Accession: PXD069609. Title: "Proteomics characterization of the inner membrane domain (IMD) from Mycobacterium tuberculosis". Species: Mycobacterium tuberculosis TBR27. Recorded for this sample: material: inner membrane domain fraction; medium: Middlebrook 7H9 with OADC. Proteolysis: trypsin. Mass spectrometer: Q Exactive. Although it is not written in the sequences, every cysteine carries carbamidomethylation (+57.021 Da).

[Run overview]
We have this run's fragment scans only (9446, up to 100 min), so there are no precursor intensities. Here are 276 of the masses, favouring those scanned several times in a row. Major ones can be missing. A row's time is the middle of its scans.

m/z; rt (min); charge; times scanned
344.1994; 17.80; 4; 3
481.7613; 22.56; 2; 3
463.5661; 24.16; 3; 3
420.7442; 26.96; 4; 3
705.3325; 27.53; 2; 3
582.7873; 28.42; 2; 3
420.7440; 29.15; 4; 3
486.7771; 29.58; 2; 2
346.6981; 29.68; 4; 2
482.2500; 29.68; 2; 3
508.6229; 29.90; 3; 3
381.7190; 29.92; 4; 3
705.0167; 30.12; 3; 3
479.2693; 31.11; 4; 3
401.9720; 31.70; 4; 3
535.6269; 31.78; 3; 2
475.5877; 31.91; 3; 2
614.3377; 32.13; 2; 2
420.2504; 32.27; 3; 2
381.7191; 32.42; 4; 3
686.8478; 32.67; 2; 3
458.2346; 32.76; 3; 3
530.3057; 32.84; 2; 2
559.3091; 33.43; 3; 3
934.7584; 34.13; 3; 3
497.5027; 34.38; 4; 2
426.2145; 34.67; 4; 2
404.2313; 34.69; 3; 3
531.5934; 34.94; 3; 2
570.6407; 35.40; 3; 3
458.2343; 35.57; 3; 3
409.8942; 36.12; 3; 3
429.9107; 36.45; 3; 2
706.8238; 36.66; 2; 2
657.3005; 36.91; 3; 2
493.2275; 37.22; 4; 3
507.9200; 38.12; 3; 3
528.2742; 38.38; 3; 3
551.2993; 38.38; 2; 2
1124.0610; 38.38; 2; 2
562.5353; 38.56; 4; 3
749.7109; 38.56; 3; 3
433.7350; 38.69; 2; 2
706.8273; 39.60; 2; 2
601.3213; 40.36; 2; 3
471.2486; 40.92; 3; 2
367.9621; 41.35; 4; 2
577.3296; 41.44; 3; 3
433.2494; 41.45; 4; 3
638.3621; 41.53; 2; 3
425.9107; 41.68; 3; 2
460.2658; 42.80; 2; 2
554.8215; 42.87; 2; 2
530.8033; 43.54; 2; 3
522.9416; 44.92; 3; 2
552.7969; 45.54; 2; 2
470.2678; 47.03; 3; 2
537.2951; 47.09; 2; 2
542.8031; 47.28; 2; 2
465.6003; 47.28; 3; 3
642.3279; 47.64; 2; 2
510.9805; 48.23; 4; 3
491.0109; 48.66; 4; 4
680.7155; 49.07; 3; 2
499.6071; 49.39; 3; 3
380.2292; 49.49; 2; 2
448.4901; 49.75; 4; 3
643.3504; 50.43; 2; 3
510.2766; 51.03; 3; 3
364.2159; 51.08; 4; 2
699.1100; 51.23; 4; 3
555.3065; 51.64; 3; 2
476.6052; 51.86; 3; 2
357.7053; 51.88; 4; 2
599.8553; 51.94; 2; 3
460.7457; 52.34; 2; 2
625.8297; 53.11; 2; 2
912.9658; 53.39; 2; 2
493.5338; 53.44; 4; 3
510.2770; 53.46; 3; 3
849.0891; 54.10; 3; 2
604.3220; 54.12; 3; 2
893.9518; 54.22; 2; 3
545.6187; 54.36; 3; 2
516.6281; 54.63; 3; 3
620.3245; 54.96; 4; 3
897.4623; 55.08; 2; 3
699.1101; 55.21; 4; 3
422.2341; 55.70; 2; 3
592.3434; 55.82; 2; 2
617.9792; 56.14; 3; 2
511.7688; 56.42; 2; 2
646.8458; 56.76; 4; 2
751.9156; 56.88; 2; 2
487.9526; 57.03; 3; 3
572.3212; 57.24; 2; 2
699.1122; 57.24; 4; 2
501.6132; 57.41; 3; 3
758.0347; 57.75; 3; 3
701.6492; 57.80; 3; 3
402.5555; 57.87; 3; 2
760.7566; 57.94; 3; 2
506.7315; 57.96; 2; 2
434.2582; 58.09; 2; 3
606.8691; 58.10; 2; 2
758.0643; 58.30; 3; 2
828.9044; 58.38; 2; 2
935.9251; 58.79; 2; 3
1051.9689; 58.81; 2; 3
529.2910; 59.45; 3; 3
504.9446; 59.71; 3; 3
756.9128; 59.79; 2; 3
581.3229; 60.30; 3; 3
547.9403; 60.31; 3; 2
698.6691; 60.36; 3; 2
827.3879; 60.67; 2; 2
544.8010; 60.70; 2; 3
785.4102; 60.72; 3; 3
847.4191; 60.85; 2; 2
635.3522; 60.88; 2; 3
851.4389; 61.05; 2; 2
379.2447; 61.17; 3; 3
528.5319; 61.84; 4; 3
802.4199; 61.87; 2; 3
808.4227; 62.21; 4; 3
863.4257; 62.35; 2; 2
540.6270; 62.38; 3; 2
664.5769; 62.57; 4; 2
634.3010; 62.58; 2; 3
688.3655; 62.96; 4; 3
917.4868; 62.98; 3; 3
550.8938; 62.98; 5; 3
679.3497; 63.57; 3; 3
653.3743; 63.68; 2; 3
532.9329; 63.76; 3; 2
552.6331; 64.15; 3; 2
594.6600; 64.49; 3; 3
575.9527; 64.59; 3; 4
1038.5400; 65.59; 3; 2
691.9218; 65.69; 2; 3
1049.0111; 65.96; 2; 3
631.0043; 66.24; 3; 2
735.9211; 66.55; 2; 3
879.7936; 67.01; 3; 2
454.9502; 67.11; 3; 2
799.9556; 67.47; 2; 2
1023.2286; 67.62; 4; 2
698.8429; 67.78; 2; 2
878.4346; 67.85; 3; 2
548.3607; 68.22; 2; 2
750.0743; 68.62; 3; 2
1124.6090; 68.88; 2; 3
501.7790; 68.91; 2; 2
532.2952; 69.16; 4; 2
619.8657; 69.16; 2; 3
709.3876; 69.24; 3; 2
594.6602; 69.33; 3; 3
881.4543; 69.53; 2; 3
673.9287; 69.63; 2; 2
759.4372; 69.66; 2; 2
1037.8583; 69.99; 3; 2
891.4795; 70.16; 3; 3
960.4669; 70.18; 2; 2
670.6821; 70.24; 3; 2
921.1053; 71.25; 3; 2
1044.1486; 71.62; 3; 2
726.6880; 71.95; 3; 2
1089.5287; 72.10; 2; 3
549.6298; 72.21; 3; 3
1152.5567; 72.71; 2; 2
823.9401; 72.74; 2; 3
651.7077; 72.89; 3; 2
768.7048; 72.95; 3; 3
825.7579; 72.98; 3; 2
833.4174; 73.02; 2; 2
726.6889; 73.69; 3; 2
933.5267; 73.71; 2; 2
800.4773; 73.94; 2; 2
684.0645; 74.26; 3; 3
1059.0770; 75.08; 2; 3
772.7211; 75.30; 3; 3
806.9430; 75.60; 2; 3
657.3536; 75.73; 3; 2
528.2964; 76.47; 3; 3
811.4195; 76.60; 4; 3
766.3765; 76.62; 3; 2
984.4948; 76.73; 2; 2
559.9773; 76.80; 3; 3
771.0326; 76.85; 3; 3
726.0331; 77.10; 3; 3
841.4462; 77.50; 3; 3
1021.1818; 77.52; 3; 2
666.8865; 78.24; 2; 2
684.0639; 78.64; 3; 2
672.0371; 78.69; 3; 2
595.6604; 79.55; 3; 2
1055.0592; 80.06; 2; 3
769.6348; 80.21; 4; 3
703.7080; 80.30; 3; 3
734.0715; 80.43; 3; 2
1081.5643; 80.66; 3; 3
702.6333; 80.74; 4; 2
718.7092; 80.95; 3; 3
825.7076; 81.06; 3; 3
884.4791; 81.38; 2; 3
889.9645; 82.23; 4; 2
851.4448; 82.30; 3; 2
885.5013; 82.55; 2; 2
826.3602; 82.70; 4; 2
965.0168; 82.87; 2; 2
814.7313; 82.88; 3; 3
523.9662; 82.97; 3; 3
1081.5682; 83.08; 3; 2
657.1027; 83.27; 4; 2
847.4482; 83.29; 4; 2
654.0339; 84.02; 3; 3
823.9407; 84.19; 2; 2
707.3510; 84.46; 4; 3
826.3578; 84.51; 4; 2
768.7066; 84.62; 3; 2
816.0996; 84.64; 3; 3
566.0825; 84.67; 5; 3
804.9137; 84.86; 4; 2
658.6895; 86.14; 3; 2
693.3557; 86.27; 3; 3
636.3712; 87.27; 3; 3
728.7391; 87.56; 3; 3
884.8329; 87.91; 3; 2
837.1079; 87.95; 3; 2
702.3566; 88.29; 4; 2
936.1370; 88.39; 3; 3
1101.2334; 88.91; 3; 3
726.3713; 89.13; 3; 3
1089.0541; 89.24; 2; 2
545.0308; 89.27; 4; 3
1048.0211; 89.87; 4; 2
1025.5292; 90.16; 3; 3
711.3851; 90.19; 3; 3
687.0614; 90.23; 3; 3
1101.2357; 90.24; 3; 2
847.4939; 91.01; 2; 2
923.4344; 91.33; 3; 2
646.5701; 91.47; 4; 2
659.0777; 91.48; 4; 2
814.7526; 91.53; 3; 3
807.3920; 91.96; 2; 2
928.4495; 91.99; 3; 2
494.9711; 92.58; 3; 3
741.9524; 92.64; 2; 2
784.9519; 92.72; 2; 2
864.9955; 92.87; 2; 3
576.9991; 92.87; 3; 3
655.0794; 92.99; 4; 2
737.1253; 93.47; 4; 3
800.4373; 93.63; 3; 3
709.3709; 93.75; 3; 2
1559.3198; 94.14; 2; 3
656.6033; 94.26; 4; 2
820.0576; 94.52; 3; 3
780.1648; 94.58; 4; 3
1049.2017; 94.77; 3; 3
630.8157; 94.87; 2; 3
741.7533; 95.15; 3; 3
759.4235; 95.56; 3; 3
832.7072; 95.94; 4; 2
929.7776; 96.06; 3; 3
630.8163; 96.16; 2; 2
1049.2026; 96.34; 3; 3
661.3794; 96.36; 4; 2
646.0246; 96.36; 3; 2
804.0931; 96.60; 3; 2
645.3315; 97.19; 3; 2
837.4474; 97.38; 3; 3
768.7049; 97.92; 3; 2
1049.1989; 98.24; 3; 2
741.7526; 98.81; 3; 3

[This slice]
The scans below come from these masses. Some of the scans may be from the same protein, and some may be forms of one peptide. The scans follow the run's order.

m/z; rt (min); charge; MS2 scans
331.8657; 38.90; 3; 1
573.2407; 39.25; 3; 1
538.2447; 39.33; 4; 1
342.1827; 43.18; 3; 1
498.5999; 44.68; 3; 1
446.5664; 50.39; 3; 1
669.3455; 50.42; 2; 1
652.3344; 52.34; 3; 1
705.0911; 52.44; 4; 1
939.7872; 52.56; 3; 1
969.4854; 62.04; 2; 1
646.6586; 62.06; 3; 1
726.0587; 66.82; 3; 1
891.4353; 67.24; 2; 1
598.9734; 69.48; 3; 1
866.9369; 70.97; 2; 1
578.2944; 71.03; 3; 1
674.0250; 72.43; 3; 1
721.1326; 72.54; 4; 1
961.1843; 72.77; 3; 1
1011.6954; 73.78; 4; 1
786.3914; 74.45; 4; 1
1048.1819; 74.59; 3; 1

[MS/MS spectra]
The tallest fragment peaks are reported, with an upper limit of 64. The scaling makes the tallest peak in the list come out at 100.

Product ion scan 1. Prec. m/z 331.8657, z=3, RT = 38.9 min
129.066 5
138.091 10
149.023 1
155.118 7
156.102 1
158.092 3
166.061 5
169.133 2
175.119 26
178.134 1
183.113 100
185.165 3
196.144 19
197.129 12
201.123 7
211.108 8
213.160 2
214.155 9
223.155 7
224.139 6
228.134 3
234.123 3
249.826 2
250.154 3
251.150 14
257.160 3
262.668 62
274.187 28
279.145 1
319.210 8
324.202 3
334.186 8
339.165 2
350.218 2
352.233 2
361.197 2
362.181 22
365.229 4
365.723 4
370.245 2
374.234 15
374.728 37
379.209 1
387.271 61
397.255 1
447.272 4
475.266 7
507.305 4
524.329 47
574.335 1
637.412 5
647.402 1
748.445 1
Fragment ions:
262.668  y4++
387.271  y3
524.329  y4
374.728  y6-NH3++
274.187  y2
175.119  y1
251.150  internal IH
319.210  y5++
211.108  b2-H2O
223.155  internal IH-CO
201.123  a2
637.412  y5
507.305  y4-NH3
257.160  y2-NH3
185.165  internal LV-CO
228.134  internal VQ
158.092  y1-NH3
213.160  internal LV
339.165  b3-H2O
370.245  y3-NH3
350.218  internal HLV
379.209  internal QIH
748.445  y6-NH3
ID: EVQIHLVR (confidence 99%)

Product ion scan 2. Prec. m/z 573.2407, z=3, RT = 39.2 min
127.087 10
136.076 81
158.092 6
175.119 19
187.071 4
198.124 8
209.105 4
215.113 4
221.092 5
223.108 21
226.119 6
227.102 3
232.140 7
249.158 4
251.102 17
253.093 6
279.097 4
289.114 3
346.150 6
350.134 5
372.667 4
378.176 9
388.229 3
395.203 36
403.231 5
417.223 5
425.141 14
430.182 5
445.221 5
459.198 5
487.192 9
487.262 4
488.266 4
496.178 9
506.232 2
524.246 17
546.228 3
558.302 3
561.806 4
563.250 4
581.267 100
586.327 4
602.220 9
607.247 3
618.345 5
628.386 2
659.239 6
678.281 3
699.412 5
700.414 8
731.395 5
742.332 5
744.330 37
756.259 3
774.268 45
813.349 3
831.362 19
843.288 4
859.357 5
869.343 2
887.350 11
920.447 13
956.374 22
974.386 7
Fragment ions:
581.267  y5
136.076  Imm-Y
774.268  b7
744.330  y6
395.203  y3
956.374  b9-H2O
831.362  y7
175.119  y1
524.246  y4
251.102  a2
425.141  internal HDGD
887.350  b8
602.220  b5
487.192  b4
378.176  y3-NH3
232.140  y2
974.386  b9
253.093  internal HD
659.239  b6
158.092  y1-NH3
350.134  b3
859.357  p++
221.092  internal YG
459.198  a4
215.113  y2-NH3
209.105  internal AH
279.097  b2
372.667  y6++
187.071  internal GE
813.349  y7-H2O
756.259  b7-H2O
869.343  b8-H2O
506.232  y4-H2O
ID: DYAHDGDISYGEYGR (confidence 99%)

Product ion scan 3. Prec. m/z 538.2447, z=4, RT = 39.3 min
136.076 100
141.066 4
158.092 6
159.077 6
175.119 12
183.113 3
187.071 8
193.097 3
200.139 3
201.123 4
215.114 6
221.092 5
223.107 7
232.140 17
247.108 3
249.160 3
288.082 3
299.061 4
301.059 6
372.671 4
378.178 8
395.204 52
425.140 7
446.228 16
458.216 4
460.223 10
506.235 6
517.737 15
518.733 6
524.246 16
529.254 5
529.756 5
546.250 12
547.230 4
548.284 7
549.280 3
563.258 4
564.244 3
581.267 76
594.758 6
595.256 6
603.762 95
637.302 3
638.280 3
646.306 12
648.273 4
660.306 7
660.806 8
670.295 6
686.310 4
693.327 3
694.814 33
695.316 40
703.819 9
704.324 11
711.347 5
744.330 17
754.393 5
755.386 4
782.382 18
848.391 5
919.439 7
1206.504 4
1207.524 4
Compared with scan 2, this peptide measures about 432.25 Da heavier. Recurring here: scan 2's y1, y2, y3, y4, y5, y6 and y6++. Shifted by that mass: that scan's b2 to 711.347 (b5 here), b3 to 782.382 (b6 here), b4 to 919.439 (b7 here).
Fragment ions:
136.076  Imm-Y
603.762  b10++
581.267  y5
395.204  y3
695.316  b12-H2O++ iso1
694.814  b12-H2O++
782.382  b6
232.140  y2
744.330  y6
524.246  y4
517.737  b8++
546.250  b9++
175.119  y1
704.324  b12++ iso1
460.223  b7++
703.819  b12++
187.071  internal GE
378.178  y3-NH3
660.806  b11++ iso1
919.439  b7
548.284  b4
660.306  b11++
425.140  internal HDGD
215.114  y2-NH3
595.256  b10-H2O++ iso1
506.235  y4-H2O
594.758  b10-H2O++
159.077  internal GE-CO
158.092  y1-NH3
221.092  internal YG
754.393  a6
711.347  b5
563.258  y5-H2O
201.123  internal IS
372.671  y6++
755.386  a6 iso1
288.082  internal DGD
564.244  y5-NH3
193.097  internal YG-CO
183.113  internal IS-H2O
249.160  a2
549.280  b4 iso1
ID: IYRDYAHDGDISYGEYGR (confidence 99%)

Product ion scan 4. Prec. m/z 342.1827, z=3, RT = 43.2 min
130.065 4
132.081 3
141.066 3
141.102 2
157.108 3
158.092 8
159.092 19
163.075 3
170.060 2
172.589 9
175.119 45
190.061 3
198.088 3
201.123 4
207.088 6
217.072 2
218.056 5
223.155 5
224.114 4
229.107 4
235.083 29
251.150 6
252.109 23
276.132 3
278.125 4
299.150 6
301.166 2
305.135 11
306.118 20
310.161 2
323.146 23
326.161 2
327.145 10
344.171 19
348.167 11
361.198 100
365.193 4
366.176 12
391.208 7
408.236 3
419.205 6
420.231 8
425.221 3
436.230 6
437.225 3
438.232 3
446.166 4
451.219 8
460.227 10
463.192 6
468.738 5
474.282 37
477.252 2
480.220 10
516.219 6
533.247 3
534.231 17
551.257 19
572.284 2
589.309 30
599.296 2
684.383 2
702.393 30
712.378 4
Fragment ions:
361.198  y2
175.119  y1
474.282  y3
589.309  y4
702.393  y5
252.109  internal NH
323.146  b3
306.118  b3-NH3
159.092  Imm-W
551.257  b5
344.171  y2-NH3
534.231  b5-NH3
366.176  internal HLD
305.135  b3-H2O
480.220  internal NHLD
172.589  y2-NH3++
420.231  y6++
158.092  a2
251.150  internal HL
436.230  b4
419.205  b4-NH3
223.155  internal HL-CO
468.738  y7-NH3++
365.193  internal NHL
224.114  internal NH-CO
533.247  b5-H2O
276.132  b5++
157.108  y1-H2O
408.236  a4
572.284  y4-NH3
684.383  y5-H2O
477.252  y7++
ID: ANHLDIWR (confidence 99%)

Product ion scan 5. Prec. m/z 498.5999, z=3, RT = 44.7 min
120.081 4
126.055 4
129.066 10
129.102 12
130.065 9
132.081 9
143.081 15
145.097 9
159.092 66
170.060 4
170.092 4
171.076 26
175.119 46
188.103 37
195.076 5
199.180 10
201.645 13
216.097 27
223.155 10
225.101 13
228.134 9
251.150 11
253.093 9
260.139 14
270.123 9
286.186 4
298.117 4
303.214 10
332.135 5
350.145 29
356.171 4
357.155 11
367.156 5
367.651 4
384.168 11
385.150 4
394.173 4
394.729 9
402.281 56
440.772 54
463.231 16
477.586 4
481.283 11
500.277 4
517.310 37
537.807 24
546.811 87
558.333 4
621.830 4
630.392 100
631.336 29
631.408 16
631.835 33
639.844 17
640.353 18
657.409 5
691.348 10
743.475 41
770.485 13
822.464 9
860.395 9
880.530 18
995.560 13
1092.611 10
Fragment ions:
630.392  y5
546.811  y9++
159.092  Imm-W
402.281  y3
440.772  y7++
175.119  y1
743.475  y6
188.103  a2
517.310  y4
631.835  y10-NH3++ iso1
350.145  internal PDH
631.336  y10-NH3++
216.097  b2
537.807  y9-H2O++
640.353  y10++ iso1
880.530  y7
639.844  y10++
463.231  internal PDHI
225.101  internal DH-CO
995.560  y8
201.645  y3++
384.168  b3-H2O
251.150  internal HI
223.155  internal HI-CO
1092.611  y9
303.214  y2
691.348  internal PDHIID
253.093  internal DH
367.156  b6-H2O++
367.651  b6-NH3++
500.277  y4-NH3
385.150  b3-NH3
286.186  y2-NH3
ID: NTWPDHIIDVKR (confidence 99%)

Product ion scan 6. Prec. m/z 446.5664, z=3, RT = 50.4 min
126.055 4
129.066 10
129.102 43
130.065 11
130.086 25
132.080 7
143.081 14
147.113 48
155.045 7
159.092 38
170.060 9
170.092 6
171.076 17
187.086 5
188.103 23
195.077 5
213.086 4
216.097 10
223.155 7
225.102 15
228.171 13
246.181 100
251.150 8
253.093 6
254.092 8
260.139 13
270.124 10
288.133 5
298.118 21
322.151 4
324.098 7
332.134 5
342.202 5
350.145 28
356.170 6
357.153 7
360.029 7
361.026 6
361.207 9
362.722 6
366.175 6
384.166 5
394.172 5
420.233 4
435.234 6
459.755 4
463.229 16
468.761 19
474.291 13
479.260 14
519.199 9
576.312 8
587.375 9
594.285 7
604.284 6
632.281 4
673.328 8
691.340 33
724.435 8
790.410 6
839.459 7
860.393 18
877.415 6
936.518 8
Relative to scan 5, the neutral mass is about 156.10 Da lighter. Recurring here: that scan's b2. Shifted by that mass: scan 5's y2 to 147.113 (y1 here), y3 to 246.181 (y2 here), y4 to 361.207 (y3 here), y5 to 474.291 (y4 here), y6 to 587.375 (y5 here).
Fragment ions:
246.181  y2
147.113  y1
129.102  y1-H2O
159.092  Imm-W
691.340  internal PDHIID
350.145  internal PDH
130.086  y1-NH3
188.103  a2
468.761  y8++
463.229  internal PDHI
225.102  internal DH-CO
479.260  internal DHII
228.171  y2-H2O
260.139  internal TW-CO
474.291  y4
216.097  b2
270.124  internal TW-H2O
587.375  y5
361.207  y3
576.312  internal PDHII
251.150  internal HI
936.518  y8
724.435  y6
839.459  y7
223.155  internal HI-CO
253.093  internal DH
362.722  y6++
366.175  internal DHI
288.133  internal TW
384.166  b3-H2O
342.202  internal IID
459.755  y8-H2O++
420.233  y7++
213.086  internal PD
ID: NTWPDHIIDVK (confidence 99%)

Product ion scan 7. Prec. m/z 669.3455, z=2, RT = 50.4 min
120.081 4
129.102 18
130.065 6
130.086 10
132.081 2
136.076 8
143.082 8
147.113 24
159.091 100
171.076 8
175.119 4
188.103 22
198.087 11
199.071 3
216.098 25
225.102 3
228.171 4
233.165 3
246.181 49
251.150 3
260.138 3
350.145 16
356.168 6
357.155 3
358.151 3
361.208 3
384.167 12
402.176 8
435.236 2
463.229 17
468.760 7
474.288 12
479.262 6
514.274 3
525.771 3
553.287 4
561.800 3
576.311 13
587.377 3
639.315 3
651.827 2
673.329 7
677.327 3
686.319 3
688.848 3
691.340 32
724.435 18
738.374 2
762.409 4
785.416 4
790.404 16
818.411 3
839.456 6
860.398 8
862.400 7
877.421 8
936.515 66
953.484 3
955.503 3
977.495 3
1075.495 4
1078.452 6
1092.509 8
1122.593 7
Same neutral mass as scan 6, at another charge and at about the same time. Recurring here: scan 6's y2, y3, y4, y5, y6, y7, y8 and y8++.
Fragment ions:
159.091  Imm-W
936.515  y8
246.181  y2
691.340  internal PDHIID
216.098  b2
147.113  y1
188.103  a2
724.435  y6
129.102  y1-H2O
463.229  internal PDHI
350.145  internal PDH
576.311  internal PDHII
384.167  b3-H2O
474.288  y4
198.087  b2-H2O
130.086  y1-NH3
402.176  b3
1092.509  b9
468.760  y8++
1122.593  y9
479.262  internal DHII
839.456  y7
553.287  y9-NH3++
228.171  y2-H2O
361.208  y3
561.800  y9++
251.150  internal HI
199.071  b2-NH3
587.377  y5
ID: NTWPDHIIDVK (confidence 99%)

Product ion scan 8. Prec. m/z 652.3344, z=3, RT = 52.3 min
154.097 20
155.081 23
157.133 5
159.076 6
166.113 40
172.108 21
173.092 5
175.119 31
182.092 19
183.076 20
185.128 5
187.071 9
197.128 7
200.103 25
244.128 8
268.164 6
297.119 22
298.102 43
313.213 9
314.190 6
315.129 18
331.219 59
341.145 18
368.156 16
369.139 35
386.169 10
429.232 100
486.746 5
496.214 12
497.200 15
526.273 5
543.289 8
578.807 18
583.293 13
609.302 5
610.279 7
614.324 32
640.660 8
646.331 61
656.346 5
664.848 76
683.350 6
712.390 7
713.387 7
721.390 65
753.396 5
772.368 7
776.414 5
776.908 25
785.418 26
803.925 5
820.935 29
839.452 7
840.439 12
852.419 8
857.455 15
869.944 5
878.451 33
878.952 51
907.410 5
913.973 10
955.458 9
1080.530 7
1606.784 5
Fragment ions:
429.232  y8++
664.848  y13++
721.390  y14++
646.331  p-H2O+++
331.219  y2
878.952  y17++ iso1
298.102  b3-NH3
166.113  y2++
369.139  b4-NH3
878.451  y17++
614.324  y12++
175.119  y1
820.935  y16++
785.418  y15++
776.908  y15-NH3++
200.103  b2
155.081  internal GP
297.119  b3-H2O
172.108  a2
183.076  b2-NH3
182.092  b2-H2O
578.807  y11++
315.129  b3
368.156  b4-H2O
857.455  y8
497.200  b5-NH3
583.293  y5-NH3
840.439  y8-NH3
496.214  b5-H2O
386.169  b4
913.973  y18++
187.071  internal AD
955.458  y9-NH3
313.213  y2-H2O
852.419  b9-H2O
244.128  internal TAA
839.452  y8-H2O
610.279  b6-NH3
712.390  y14-H2O++
1080.530  b11-H2O
314.190  y2-NH3
268.164  internal LGP
159.076  internal AD-CO
185.128  internal AL
526.273  y4-NH3
173.092  internal TA
776.414  y15-H2O++
486.746  y9++
869.944  y17-NH3++
609.302  b6-H2O
753.396  y7-NH3
157.133  internal AL-CO
ID: QADAQLTAALDSGLGPDRR (confidence 99%)

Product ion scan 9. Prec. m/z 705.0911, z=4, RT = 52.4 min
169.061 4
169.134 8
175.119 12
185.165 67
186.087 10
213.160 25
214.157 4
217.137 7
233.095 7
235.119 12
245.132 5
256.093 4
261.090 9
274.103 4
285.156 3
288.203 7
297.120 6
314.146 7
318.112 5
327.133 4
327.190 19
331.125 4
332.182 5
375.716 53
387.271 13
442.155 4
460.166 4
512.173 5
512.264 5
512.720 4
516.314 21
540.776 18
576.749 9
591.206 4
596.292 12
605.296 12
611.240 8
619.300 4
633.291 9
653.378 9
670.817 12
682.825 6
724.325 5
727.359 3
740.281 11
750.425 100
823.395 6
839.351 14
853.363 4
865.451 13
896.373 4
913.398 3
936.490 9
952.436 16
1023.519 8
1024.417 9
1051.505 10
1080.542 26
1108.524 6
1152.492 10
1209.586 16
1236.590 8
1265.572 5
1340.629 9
Fragment ions:
750.425  y6
185.165  a2
375.716  y6++
1080.542  y10
213.160  b2
516.314  y4
327.190  y5++
540.776  y10++
952.436  b9
1209.586  y11
865.451  y7
387.271  y3
175.119  y1
235.119  internal PH
670.817  y12++
605.296  y11++
596.292  y11-H2O++
1051.505  b10
186.087  internal GQ
261.090  internal ME
936.490  y8
653.378  y5
1340.629  y12
1023.519  y9
1236.590  b12
217.137  internal LM-CO
288.203  y2
233.095  internal ME-CO
314.146  internal GQQ
1108.524  b11
682.825  b13++
823.395  b8
724.325  b7
1265.572  b24++
512.264  y9++
318.112  internal MEG
245.132  internal LM
274.103  internal EGS
331.125  internal GSAD
256.093  internal EGS-H2O
285.156  internal VGQ
727.359  y13++
ID: VLSDGDHVEVGQQLMEGSADPHEVLR (confidence 99%)

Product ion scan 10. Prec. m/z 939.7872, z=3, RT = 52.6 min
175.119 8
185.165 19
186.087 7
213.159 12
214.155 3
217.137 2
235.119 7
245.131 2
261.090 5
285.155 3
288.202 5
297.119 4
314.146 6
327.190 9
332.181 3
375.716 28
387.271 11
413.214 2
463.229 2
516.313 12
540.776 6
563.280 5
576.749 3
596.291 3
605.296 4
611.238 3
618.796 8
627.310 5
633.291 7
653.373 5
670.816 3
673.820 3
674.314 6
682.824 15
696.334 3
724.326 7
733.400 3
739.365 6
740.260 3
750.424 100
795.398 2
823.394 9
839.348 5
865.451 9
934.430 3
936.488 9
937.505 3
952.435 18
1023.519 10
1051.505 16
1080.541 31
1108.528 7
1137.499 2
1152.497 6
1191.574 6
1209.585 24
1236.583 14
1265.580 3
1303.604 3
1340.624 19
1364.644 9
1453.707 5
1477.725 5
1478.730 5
Same neutral mass as scan 9, in a different charge state and at about the same time. Shared peaks include that scan's y8, y9, y10, y10++, y11, y11++, y12 and y12++.
Fragment ions:
750.424  y6
1080.541  y10
375.716  y6++
1209.585  y11
1340.624  y12
185.165  a2
952.435  b9
1051.505  b10
682.824  b13++
1236.583  b12
516.313  y4
213.159  b2
387.271  y3
1023.519  y9
1364.644  b13
865.451  y7
823.394  b8
936.488  y8
327.190  y5++
175.119  y1
618.796  b12++
1108.528  b11
724.326  b7
186.087  internal GQ
235.119  internal PH
739.365  b14++
540.776  y10++
674.314  b13-NH3++
1191.574  y11-H2O
314.146  internal GQQ
288.202  y2
653.373  y5
1478.730  b14 iso1
1477.725  b14
261.090  internal ME
1453.707  y13
605.296  y11++
673.820  b13-H2O++
937.505  y8 iso1
596.291  y11-H2O++
1265.580  b24++
934.430  b9-H2O
670.816  y12++
285.155  internal VGQ
696.334  a7
733.400  y6-NH3
463.229  internal PHEV
413.214  internal VGQQ
795.398  a8
217.137  internal LM-CO
245.131  internal LM
ID: VLSDGDHVEVGQQLMEGSADPHEVLR (confidence 99%)

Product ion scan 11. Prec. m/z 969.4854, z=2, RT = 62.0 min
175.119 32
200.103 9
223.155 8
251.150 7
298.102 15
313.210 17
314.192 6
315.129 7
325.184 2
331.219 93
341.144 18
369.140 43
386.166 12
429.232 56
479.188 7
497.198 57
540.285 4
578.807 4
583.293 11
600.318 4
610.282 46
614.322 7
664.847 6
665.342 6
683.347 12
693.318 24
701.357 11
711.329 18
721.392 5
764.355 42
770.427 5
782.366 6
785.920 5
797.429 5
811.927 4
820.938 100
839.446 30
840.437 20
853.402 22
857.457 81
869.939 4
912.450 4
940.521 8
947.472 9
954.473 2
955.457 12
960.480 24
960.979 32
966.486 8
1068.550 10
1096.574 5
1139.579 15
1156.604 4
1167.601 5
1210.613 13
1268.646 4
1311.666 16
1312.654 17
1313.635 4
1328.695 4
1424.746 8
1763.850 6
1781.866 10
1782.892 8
Relative to scan 8, the neutral mass is about 17.03 Da lighter. Recurring here: that scan's y1, y2, y8, y11++, y12++, y13++, y14++ and y16++. Shifted by that mass: scan 8's b3 to 298.102, b4 to 369.140.
Fragment ions:
820.938  y16++
331.219  y2
857.457  y8
497.198  b5
610.282  b6
369.140  b4
764.355  b8-H2O
175.119  y1
960.979  p-NH3++
839.446  y8-H2O
960.480  p-H2O++
693.318  b7-H2O
853.402  b9
840.437  y8-NH3
711.329  b7
341.144  a4
1312.654  y13-NH3 iso1
313.210  y2-H2O
1311.666  y13-NH3
298.102  b3
1139.579  y11-NH3
1210.613  y12-NH3
386.166  internal ADAQ
955.457  y9-NH3
583.293  y5-NH3
1068.550  y10-NH3
200.103  internal AQ
966.486  b10
1424.746  y14-NH3
479.188  b5-H2O
315.129  internal DAQ
614.322  y12++
782.366  b8
665.342  y13++ iso1
314.192  y2-NH3
1763.850  b18
664.847  y13++
721.392  y14++
770.427  y7
869.939  y17-NH3++
1328.695  y13
1156.604  y11
811.927  y16-H2O++
1313.635  y13-NH3 iso2
600.318  y5
578.807  y11++
325.184  internal GLGP
954.473  y9-H2O
ID: (pyro)-QADAQLTAALDSGLGPDRR (confidence 99%)

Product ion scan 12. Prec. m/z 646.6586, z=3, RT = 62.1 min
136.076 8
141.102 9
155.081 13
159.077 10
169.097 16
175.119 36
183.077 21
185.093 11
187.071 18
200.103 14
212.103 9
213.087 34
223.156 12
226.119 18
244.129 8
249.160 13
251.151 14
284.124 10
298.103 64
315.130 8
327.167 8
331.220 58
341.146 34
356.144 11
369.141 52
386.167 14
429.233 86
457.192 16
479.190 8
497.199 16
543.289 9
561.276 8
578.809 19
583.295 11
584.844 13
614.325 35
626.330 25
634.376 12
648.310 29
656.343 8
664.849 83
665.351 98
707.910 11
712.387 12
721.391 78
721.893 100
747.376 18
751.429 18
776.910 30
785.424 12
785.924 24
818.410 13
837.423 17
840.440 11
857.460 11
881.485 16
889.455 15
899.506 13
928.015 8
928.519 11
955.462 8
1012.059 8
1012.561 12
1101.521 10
The same neutral mass as scan 11, in a different charge state and at about the same time. Shared peaks include scan 11's b5, y1, y2, y8, y11++, y12++, y13++ and y14++.
Fragment ions:
721.893  y14++ iso1
665.351  y13++ iso1
429.233  y8++
664.849  y13++
721.391  y14++
298.103  b3
331.220  y2
369.141  b4
175.119  y1
614.325  y12++
341.146  a4
213.087  internal PD
776.910  y15-NH3++
183.077  b2
578.809  y11++
226.119  internal TAA-H2O
187.071  internal AD
497.199  b5
200.103  internal AQ
386.167  internal ADAQ
155.081  a2
785.424  y15++
712.387  y14-H2O++
840.440  y8-NH3
185.093  internal PD-CO
857.460  y8
583.295  y5-NH3
159.077  internal AD-CO
479.190  b5-H2O
244.129  internal TAA
955.462  y9-NH3
315.130  internal DAQ
ID: (pyro)-QADAQLTAALDSGLGPDRR (confidence 99%)

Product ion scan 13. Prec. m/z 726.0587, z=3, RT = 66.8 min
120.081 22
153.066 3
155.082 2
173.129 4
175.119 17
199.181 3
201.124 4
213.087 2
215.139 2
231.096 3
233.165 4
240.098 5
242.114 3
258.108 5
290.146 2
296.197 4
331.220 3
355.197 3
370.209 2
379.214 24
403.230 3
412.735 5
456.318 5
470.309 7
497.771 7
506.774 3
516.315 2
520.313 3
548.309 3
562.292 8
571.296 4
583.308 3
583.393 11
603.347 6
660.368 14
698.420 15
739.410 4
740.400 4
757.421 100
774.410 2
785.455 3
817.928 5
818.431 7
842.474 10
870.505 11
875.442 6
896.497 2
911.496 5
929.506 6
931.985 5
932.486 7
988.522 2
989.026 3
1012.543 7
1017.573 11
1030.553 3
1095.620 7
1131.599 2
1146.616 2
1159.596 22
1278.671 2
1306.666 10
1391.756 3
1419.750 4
Fragment ions:
757.421  y7
379.214  y7++
1159.596  b11
120.081  b2-NH3++
175.119  y1
698.420  b6
660.368  y6
583.393  b5
1017.573  y9
870.505  y8
1306.666  b12
842.474  b8
470.309  b4
1012.543  b10-H2O
603.347  y5
929.506  b9
911.496  b9-H2O
412.735  b8-H2O++
571.296  b11-H2O++
201.124  internal VT
739.410  y7-H2O
173.129  internal VT-CO
740.400  y7-NH3
1419.750  b13
506.774  b10-H2O++
355.197  internal LPGS
1030.553  b10
1391.756  a13
583.308  internal PGSLID
231.096  internal TE
785.455  b7
403.230  y3
242.114  internal PGS
155.082  internal PG
370.209  y7-H2O++
1278.671  a12
213.087  internal TE-H2O
290.146  y2
516.315  y4
1146.616  y10
215.139  internal TI
1131.599  a11
ID: RVTIIDSGSTEFLPGSLIDR (confidence 99%)

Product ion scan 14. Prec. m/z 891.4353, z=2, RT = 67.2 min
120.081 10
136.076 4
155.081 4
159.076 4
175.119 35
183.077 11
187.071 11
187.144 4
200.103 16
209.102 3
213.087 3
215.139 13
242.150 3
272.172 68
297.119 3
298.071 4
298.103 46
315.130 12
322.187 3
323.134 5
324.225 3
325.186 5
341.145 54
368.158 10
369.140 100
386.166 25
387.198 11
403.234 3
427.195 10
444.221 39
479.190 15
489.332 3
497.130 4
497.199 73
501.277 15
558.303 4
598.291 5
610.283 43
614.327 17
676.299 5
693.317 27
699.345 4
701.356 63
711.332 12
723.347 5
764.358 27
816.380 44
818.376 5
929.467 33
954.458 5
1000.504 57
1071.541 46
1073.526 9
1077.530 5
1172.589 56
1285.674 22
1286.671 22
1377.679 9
Compared with scan 12, this peptide measures about 156.10 Da lighter. Shared peaks include that scan's b2, b3, b4, b5 and y1. Moved by the same mass: scan 12's y8 to 701.356 (y7 here).
Fragment ions:
369.140  b4
497.199  b5
701.356  y7
1000.504  y10
1172.589  y12
341.145  a4
298.103  b3
1071.541  y11
816.380  y8
610.283  b6
444.221  y4
175.119  y1
929.467  y9
764.358  b8-H2O
693.317  b7-H2O
386.166  internal ADAQ
1286.671  y13 iso1
1285.674  y13
614.327  y6
200.103  internal AQ
479.190  b5-H2O
215.139  internal LT
711.332  b7
315.130  internal DAQ
187.071  internal AD
387.198  y3
183.077  b2
427.195  y4-NH3
325.186  internal GLGP
159.076  internal AD-CO
155.081  a2
187.144  internal LT-CO
213.087  internal PD
242.150  internal QL
ID: (pyro)-QADAQLTAALDSGLGPDR (confidence 99%)

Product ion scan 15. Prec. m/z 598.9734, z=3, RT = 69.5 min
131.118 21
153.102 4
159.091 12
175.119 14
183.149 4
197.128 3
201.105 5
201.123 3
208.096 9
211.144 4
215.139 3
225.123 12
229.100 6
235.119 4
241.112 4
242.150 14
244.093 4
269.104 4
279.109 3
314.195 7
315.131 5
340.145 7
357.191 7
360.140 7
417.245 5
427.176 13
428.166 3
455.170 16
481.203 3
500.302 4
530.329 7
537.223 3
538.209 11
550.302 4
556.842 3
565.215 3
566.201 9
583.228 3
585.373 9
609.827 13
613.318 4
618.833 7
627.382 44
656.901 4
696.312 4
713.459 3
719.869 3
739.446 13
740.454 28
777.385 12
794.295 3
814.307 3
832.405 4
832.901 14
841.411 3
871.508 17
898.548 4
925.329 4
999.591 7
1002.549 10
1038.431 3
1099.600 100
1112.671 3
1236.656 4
Fragment ions:
1099.600  y9
627.382  y5
871.508  y7
455.170  internal DAMH
832.901  y14-NH3++
175.119  y1
242.150  b2
609.827  y10-H2O++
777.385  y13++
225.123  b2-NH3
1002.549  y8
314.195  y5++
530.329  y4
618.833  y10++
360.140  internal PMM
340.145  internal AMH
229.100  internal PM
417.245  y3
201.105  internal PM-CO
315.131  internal QDA
269.104  internal MH
832.405  y14-H2O++
211.144  internal LP
1236.656  y10
550.302  y9++
244.093  internal QD
183.149  internal LP-CO
235.119  internal HP
241.112  internal MH-CO
696.312  b6
719.869  y12++
841.411  y14++
ID: LQDAMHPMMLPLLER (confidence 99%)

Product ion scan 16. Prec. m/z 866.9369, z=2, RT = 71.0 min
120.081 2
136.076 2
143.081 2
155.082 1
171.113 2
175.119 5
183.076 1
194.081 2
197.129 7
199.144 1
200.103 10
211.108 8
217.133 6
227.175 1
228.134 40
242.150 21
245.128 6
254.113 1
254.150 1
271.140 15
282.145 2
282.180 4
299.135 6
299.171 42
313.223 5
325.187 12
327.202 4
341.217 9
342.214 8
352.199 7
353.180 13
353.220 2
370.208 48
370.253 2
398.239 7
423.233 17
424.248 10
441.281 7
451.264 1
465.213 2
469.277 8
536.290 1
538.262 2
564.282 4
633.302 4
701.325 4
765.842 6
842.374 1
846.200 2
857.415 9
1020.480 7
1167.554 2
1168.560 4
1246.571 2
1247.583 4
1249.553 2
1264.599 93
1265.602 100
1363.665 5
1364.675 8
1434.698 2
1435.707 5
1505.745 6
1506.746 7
Fragment ions:
1265.602  y10 iso1
1264.599  y10
370.208  b4
299.171  b3
228.134  b2
242.150  internal AAV
423.233  y3
271.140  internal QAA
353.180  b4-NH3
200.103  internal QA
857.415  y7
342.214  a4
1364.675  y11 iso1
211.108  b2-NH3
469.277  b5
1506.746  y13 iso1
352.199  b4-H2O
441.281  a5
197.129  internal VP
1020.480  y8
217.133  internal PF-CO
245.128  internal PF
1505.745  y13
175.119  y1
1363.665  y11
1247.583  y10-NH3
564.282  internal PFYGV
701.325  y5
465.213  internal PFYG
1167.554  y9
120.081  Imm-F
538.262  y4
171.113  internal AV
282.145  b3-NH3
143.081  internal AA
1434.698  y12
136.076  Imm-Y
451.264  b5-H2O
ID: VQAAVPFYGVYDFTR (confidence 99%)

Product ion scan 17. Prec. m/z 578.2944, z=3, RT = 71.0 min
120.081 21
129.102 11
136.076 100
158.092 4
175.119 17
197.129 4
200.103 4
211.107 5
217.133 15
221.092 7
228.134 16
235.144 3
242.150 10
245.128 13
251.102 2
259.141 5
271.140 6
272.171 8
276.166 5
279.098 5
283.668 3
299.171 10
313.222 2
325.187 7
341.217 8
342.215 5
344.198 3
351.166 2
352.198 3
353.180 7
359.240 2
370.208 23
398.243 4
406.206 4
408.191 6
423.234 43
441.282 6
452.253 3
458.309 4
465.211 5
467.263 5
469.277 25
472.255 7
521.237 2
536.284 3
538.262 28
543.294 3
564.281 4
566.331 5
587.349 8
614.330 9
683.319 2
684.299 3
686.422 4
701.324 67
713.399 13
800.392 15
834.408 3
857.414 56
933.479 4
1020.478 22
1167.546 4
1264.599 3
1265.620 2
Same neutral mass as scan 16, in a different charge state and at about the same time. Recurring here: that scan's y1, y3, y4, y5, y7, y8, y9 and y10.
Fragment ions:
136.076  Imm-Y
701.324  y5
857.414  y7
423.234  y3
538.262  y4
469.277  b5
370.208  b4
1020.478  y8
120.081  Imm-F
175.119  y1
228.134  b2
800.392  y6
217.133  internal PF-CO
245.128  internal PF
713.399  b7
299.171  b3
242.150  internal AAV
353.180  b4-NH3
221.092  internal YG
408.191  internal PFY
271.140  internal QAA
441.282  a5
259.141  y2-NH3
566.331  b6
276.166  y2
342.215  a4
211.107  b2-NH3
279.098  internal YD
465.211  internal PFYG
197.129  internal VP
564.281  internal PFYGV
200.103  internal QA
1167.546  y9
406.206  y3-NH3
158.092  y1-NH3
933.479  b9
684.299  y5-NH3
452.253  b5-NH3
352.198  b4-H2O
344.198  internal VPF
1264.599  y10
1265.620  y10 iso1
251.102  internal YD-CO
521.237  y4-NH3
351.166  y5++
683.319  y5-H2O
ID: VQAAVPFYGVYDFTR (confidence 99%)

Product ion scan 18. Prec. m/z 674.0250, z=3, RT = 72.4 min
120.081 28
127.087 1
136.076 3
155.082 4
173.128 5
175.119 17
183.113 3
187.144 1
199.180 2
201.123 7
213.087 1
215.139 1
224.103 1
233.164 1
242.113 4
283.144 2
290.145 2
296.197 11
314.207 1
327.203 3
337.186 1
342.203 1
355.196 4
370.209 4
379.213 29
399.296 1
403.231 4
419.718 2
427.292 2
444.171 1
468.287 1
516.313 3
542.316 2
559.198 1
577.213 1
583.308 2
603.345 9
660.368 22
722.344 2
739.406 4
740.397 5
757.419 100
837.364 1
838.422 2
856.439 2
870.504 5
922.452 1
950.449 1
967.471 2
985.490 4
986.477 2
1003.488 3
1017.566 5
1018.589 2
Relative to scan 13, the neutral mass is about 156.10 Da lighter. The peaks in common include scan 13's y3, y4, y5, y6, y7, y7++, y8 and y9. Moved by the same mass: that scan's b4 to 314.207 (b3 here), b5 to 427.292 (b4 here), b6 to 542.316 (b5 here), b11 to 1003.488 (b10 here).
Fragment ions:
757.419  y7
379.213  y7++
120.081  Imm-F
660.368  y6
175.119  y1
296.197  b3-H2O
603.345  y5
201.123  b2
173.128  a2
870.504  y8
1017.566  y9
740.397  y7-NH3
242.113  internal PGS
739.406  y7-H2O
370.209  y7-H2O++
985.490  b10-H2O
155.082  internal PG
355.196  internal LPGS
403.231  y3
183.113  b2-H2O
516.313  y4
1003.488  b10
290.145  y2
856.439  b9-H2O
427.292  b4
583.308  internal PGSLID
986.477  b10-H2O iso1
542.316  b5
399.296  a4
342.203  internal IID
127.087  internal PG-CO
468.287  internal PGSLI
224.103  internal PGS-H2O
314.207  b3
215.139  internal TI
187.144  internal TI-CO
ID: VTIIDSGSTEFLPGSLIDR (confidence 99%)

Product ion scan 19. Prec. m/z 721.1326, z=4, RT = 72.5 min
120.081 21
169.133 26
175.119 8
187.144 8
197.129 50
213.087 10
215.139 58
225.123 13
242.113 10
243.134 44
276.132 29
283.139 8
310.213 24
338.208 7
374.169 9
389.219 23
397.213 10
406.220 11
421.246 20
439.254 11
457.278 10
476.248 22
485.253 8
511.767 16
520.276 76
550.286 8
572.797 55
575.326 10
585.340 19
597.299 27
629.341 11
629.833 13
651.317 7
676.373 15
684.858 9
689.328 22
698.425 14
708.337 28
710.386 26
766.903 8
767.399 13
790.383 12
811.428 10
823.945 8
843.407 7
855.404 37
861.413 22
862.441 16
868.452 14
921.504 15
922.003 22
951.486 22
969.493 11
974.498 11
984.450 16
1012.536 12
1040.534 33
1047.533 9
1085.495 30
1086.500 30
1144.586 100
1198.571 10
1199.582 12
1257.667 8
Fragment ions:
1144.586  y11
572.797  y11++
1040.534  b10
597.299  b5
710.386  b6
310.213  internal PVL
389.219  internal LFQ
476.248  b9-H2O++
951.486  b9-H2O
922.003  y17++ iso1
120.081  Imm-F
585.340  internal PVLFQ
511.767  b10-H2O++
676.373  y6
921.504  y17++
868.452  b8
698.425  internal PVLFQI
767.399  y14++ iso1
629.833  y12++ iso1
1012.536  a10
406.220  b7++
629.341  y12++
969.493  b9
811.428  b7
457.278  internal PVLF
397.213  b7-H2O++
575.326  y5
374.169  internal TTGN
1047.533  y10
684.858  y13-NH3++
766.903  y14++
1257.667  y12
485.253  b9++
175.119  y1
283.139  internal PGGA
ID: RPDLDLTGTAPVLFQIPGGAWTTGNKR (confidence 90%)

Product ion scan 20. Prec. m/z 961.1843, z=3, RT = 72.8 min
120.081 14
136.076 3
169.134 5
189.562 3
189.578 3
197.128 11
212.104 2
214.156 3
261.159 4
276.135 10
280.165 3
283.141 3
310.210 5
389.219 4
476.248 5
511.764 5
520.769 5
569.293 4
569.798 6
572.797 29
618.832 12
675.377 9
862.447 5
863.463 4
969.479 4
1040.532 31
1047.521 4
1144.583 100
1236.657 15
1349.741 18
Same neutral mass as scan 19, at another charge and at about the same time. Shared peaks include scan 19's b9, b10, y10, y11 and y11++.
Fragment ions:
1144.583  y11
1040.532  b10
572.797  y11++
1349.741  b13
1236.657  b12
120.081  Imm-F
618.832  b12++
197.128  internal PV
276.135  internal FQ
675.377  b13++
569.798  b11++ iso1
862.447  y7
169.134  internal PV-CO
310.210  internal PVL
511.764  b10-H2O++
520.769  b10++
476.248  b9-H2O++
389.219  internal LFQ
569.293  b11++
969.479  b9
863.463  y7 iso1
1047.521  y10
261.159  internal LF
283.141  internal PGGA
212.104  internal PGG
ID: RPDLDLTGTAPVLFQIPGGAWTTGNKR (confidence 90%)

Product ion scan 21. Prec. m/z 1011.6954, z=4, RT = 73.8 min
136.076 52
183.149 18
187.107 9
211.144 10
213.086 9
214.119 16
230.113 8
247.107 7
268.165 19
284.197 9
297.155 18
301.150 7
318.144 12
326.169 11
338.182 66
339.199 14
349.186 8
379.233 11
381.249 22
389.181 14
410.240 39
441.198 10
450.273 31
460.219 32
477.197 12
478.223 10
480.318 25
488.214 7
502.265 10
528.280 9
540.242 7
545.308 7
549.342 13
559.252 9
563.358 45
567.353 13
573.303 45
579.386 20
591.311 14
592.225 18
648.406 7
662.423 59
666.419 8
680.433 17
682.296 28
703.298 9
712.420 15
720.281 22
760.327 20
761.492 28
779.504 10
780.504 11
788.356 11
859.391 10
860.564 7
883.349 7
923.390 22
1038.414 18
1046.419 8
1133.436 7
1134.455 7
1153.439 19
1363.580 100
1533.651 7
Fragment ions:
1363.580  y11
338.182  y2
136.076  Imm-Y
573.303  b6-H2O
460.219  b5-H2O
682.296  y11++
923.390  y7
381.249  internal AVPL
720.281  internal PSYEDQ
760.327  y6
1153.439  y9
268.165  internal AVP
1038.414  y8
592.225  internal PSYED
214.119  b3
591.311  b6
339.199  internal AAVP
477.197  internal PSYE
326.169  internal PLD
478.223  b5
441.198  internal PLDD
703.298  y5
559.252  internal PDFGAA
230.113  internal ATG
540.242  y4
488.214  internal PDFGA
301.150  internal GAAT
ID: AAAYTIPSYEDQYYSPDFGAATGAAVPLDDYGYSDYR (confidence 90%)

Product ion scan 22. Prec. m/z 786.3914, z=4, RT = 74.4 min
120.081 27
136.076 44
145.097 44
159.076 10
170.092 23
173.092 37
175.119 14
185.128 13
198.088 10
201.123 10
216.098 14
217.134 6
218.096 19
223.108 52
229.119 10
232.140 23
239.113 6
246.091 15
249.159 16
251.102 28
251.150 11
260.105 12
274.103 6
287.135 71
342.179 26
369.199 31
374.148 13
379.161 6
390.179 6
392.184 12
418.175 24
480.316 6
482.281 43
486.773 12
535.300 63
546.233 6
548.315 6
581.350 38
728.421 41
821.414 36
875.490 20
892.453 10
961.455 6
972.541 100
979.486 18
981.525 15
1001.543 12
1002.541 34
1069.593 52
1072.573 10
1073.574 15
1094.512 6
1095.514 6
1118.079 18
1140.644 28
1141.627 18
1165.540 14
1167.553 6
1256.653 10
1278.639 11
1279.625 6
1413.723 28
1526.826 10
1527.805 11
Fragment ions:
972.541  y8
287.135  b3
535.300  y9++
1069.593  y9
223.108  internal SY-CO
136.076  Imm-Y
145.097  a2
482.281  y4
728.421  y6
581.350  y5
173.092  b2
369.199  y3
1413.723  y13
251.102  internal SY
120.081  Imm-F
342.179  internal PPF
418.175  b4
232.140  y2
875.490  y7
218.096  internal NM-CO
246.091  internal NM
216.098  internal QS
175.119  y1
374.148  internal NMQ
260.105  internal MQ
392.184  internal YLD
486.773  y8++
251.150  internal HI
198.088  internal QS-H2O
201.123  internal VT
159.076  internal AS
229.119  internal LD
274.103  internal DAS
390.179  a4
239.113  internal TH
548.315  internal PVTHI
379.161  internal QSY
546.233  b5
ID: TANMQSYLDASPVTHISADAPPFFVLHGR (confidence 99%)

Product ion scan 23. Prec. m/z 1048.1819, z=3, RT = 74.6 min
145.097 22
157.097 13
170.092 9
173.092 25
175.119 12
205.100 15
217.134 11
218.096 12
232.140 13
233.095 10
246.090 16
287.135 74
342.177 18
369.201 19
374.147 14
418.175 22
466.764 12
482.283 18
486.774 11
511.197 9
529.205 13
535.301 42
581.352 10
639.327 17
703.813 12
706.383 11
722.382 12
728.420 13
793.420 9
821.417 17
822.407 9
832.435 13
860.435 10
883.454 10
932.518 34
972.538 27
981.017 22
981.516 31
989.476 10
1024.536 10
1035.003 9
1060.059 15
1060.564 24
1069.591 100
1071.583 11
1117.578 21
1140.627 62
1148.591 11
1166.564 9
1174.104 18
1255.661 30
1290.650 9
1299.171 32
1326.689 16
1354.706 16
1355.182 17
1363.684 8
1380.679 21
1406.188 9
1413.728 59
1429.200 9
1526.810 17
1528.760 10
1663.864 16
Same neutral mass as scan 22, in a different charge state and at about the same time. The peaks in common include that scan's y4, y5, y6, y8, y8++, y9, y9++ and y13.
Fragment ions:
1069.591  y9
287.135  b3
1140.627  y10
1413.728  y13
535.301  y9++
1299.171  y24++
981.516  y18++ iso1
1255.661  y11
972.538  y8
173.092  b2
1060.564  y20++ iso1
145.097  a2
418.175  b4
981.017  y18++
1117.578  y21++
369.201  y3
482.283  y4
342.177  internal PPF
1174.104  y22++
1526.810  y14
1663.864  y15
246.090  internal NM
1326.689  y12
1060.059  y20++
374.147  internal NMQ
728.420  y6
232.140  y2
832.435  y15++
529.205  b5-NH3
175.119  y1
218.096  internal NM-CO
486.774  y8++
581.352  y5
1024.536  y19++
1290.650  y24-NH3++
ID: TANMQSYLDASPVTHISADAPPFFVLHGR (confidence 99%)

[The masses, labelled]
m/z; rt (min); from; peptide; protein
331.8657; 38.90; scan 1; EVQIHLVR; rpoC
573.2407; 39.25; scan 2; DYAHDGDISYGEYGR; lipM
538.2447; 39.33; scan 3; IYRDYAHDGDISYGEYGR; lipM
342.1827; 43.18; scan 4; ANHLDIWR; lipM
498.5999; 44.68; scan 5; NTWPDHIIDVKR; lipM
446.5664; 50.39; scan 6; NTWPDHIIDVK; lipM
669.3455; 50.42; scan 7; NTWPDHIIDVK; lipM
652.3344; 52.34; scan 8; QADAQLTAALDSGLGPDRR; lipM
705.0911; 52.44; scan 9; VLSDGDHVEVGQQLMEGSADPHEVLR; rpoC
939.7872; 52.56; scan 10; VLSDGDHVEVGQQLMEGSADPHEVLR; rpoC
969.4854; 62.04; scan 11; (pyro)-QADAQLTAALDSGLGPDRR; lipM
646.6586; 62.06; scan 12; (pyro)-QADAQLTAALDSGLGPDRR; lipM
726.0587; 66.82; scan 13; RVTIIDSGSTEFLPGSLIDR; rpoC
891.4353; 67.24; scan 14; (pyro)-QADAQLTAALDSGLGPDR; lipM
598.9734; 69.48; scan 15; LQDAMHPMMLPLLER; lipM
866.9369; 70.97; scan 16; VQAAVPFYGVYDFTR; lipM
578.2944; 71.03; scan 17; VQAAVPFYGVYDFTR; lipM
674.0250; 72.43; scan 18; VTIIDSGSTEFLPGSLIDR; rpoC
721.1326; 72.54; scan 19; RPDLDLTGTAPVLFQIPGGAWTTGNKR; lipM
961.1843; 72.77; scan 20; RPDLDLTGTAPVLFQIPGGAWTTGNKR; lipM
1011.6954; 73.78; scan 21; AAAYTIPSYEDQYYSPDFGAATGAAVPLDDYGYSDYR; rpoC
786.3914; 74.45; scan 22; TANMQSYLDASPVTHISADAPPFFVLHGR; lipM
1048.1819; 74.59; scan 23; TANMQSYLDASPVTHISADAPPFFVLHGR; lipM

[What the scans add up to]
- Scans 1, 9, 10, 13, 18 and 21: 5 peptides of DNA-directed RNA polymerase subunit beta' (rpoC, P9WGY7). These scans cover residues 1098-1123, 1129-1136, 1164-1183 and 1280-1316 of its 1316 residues.
- Scans 2, 3, 4, 5, 6, 7, 8, 11, 12, 14, 15, 16, 17, 19, 20, 22 and 23: 11 peptides of Probable carboxylic ester hydrolase LipM (lipM, Q50681). These scans cover residues 100-118, 145-197, 225-236, 290-319 and 327-355 of its 431 residues.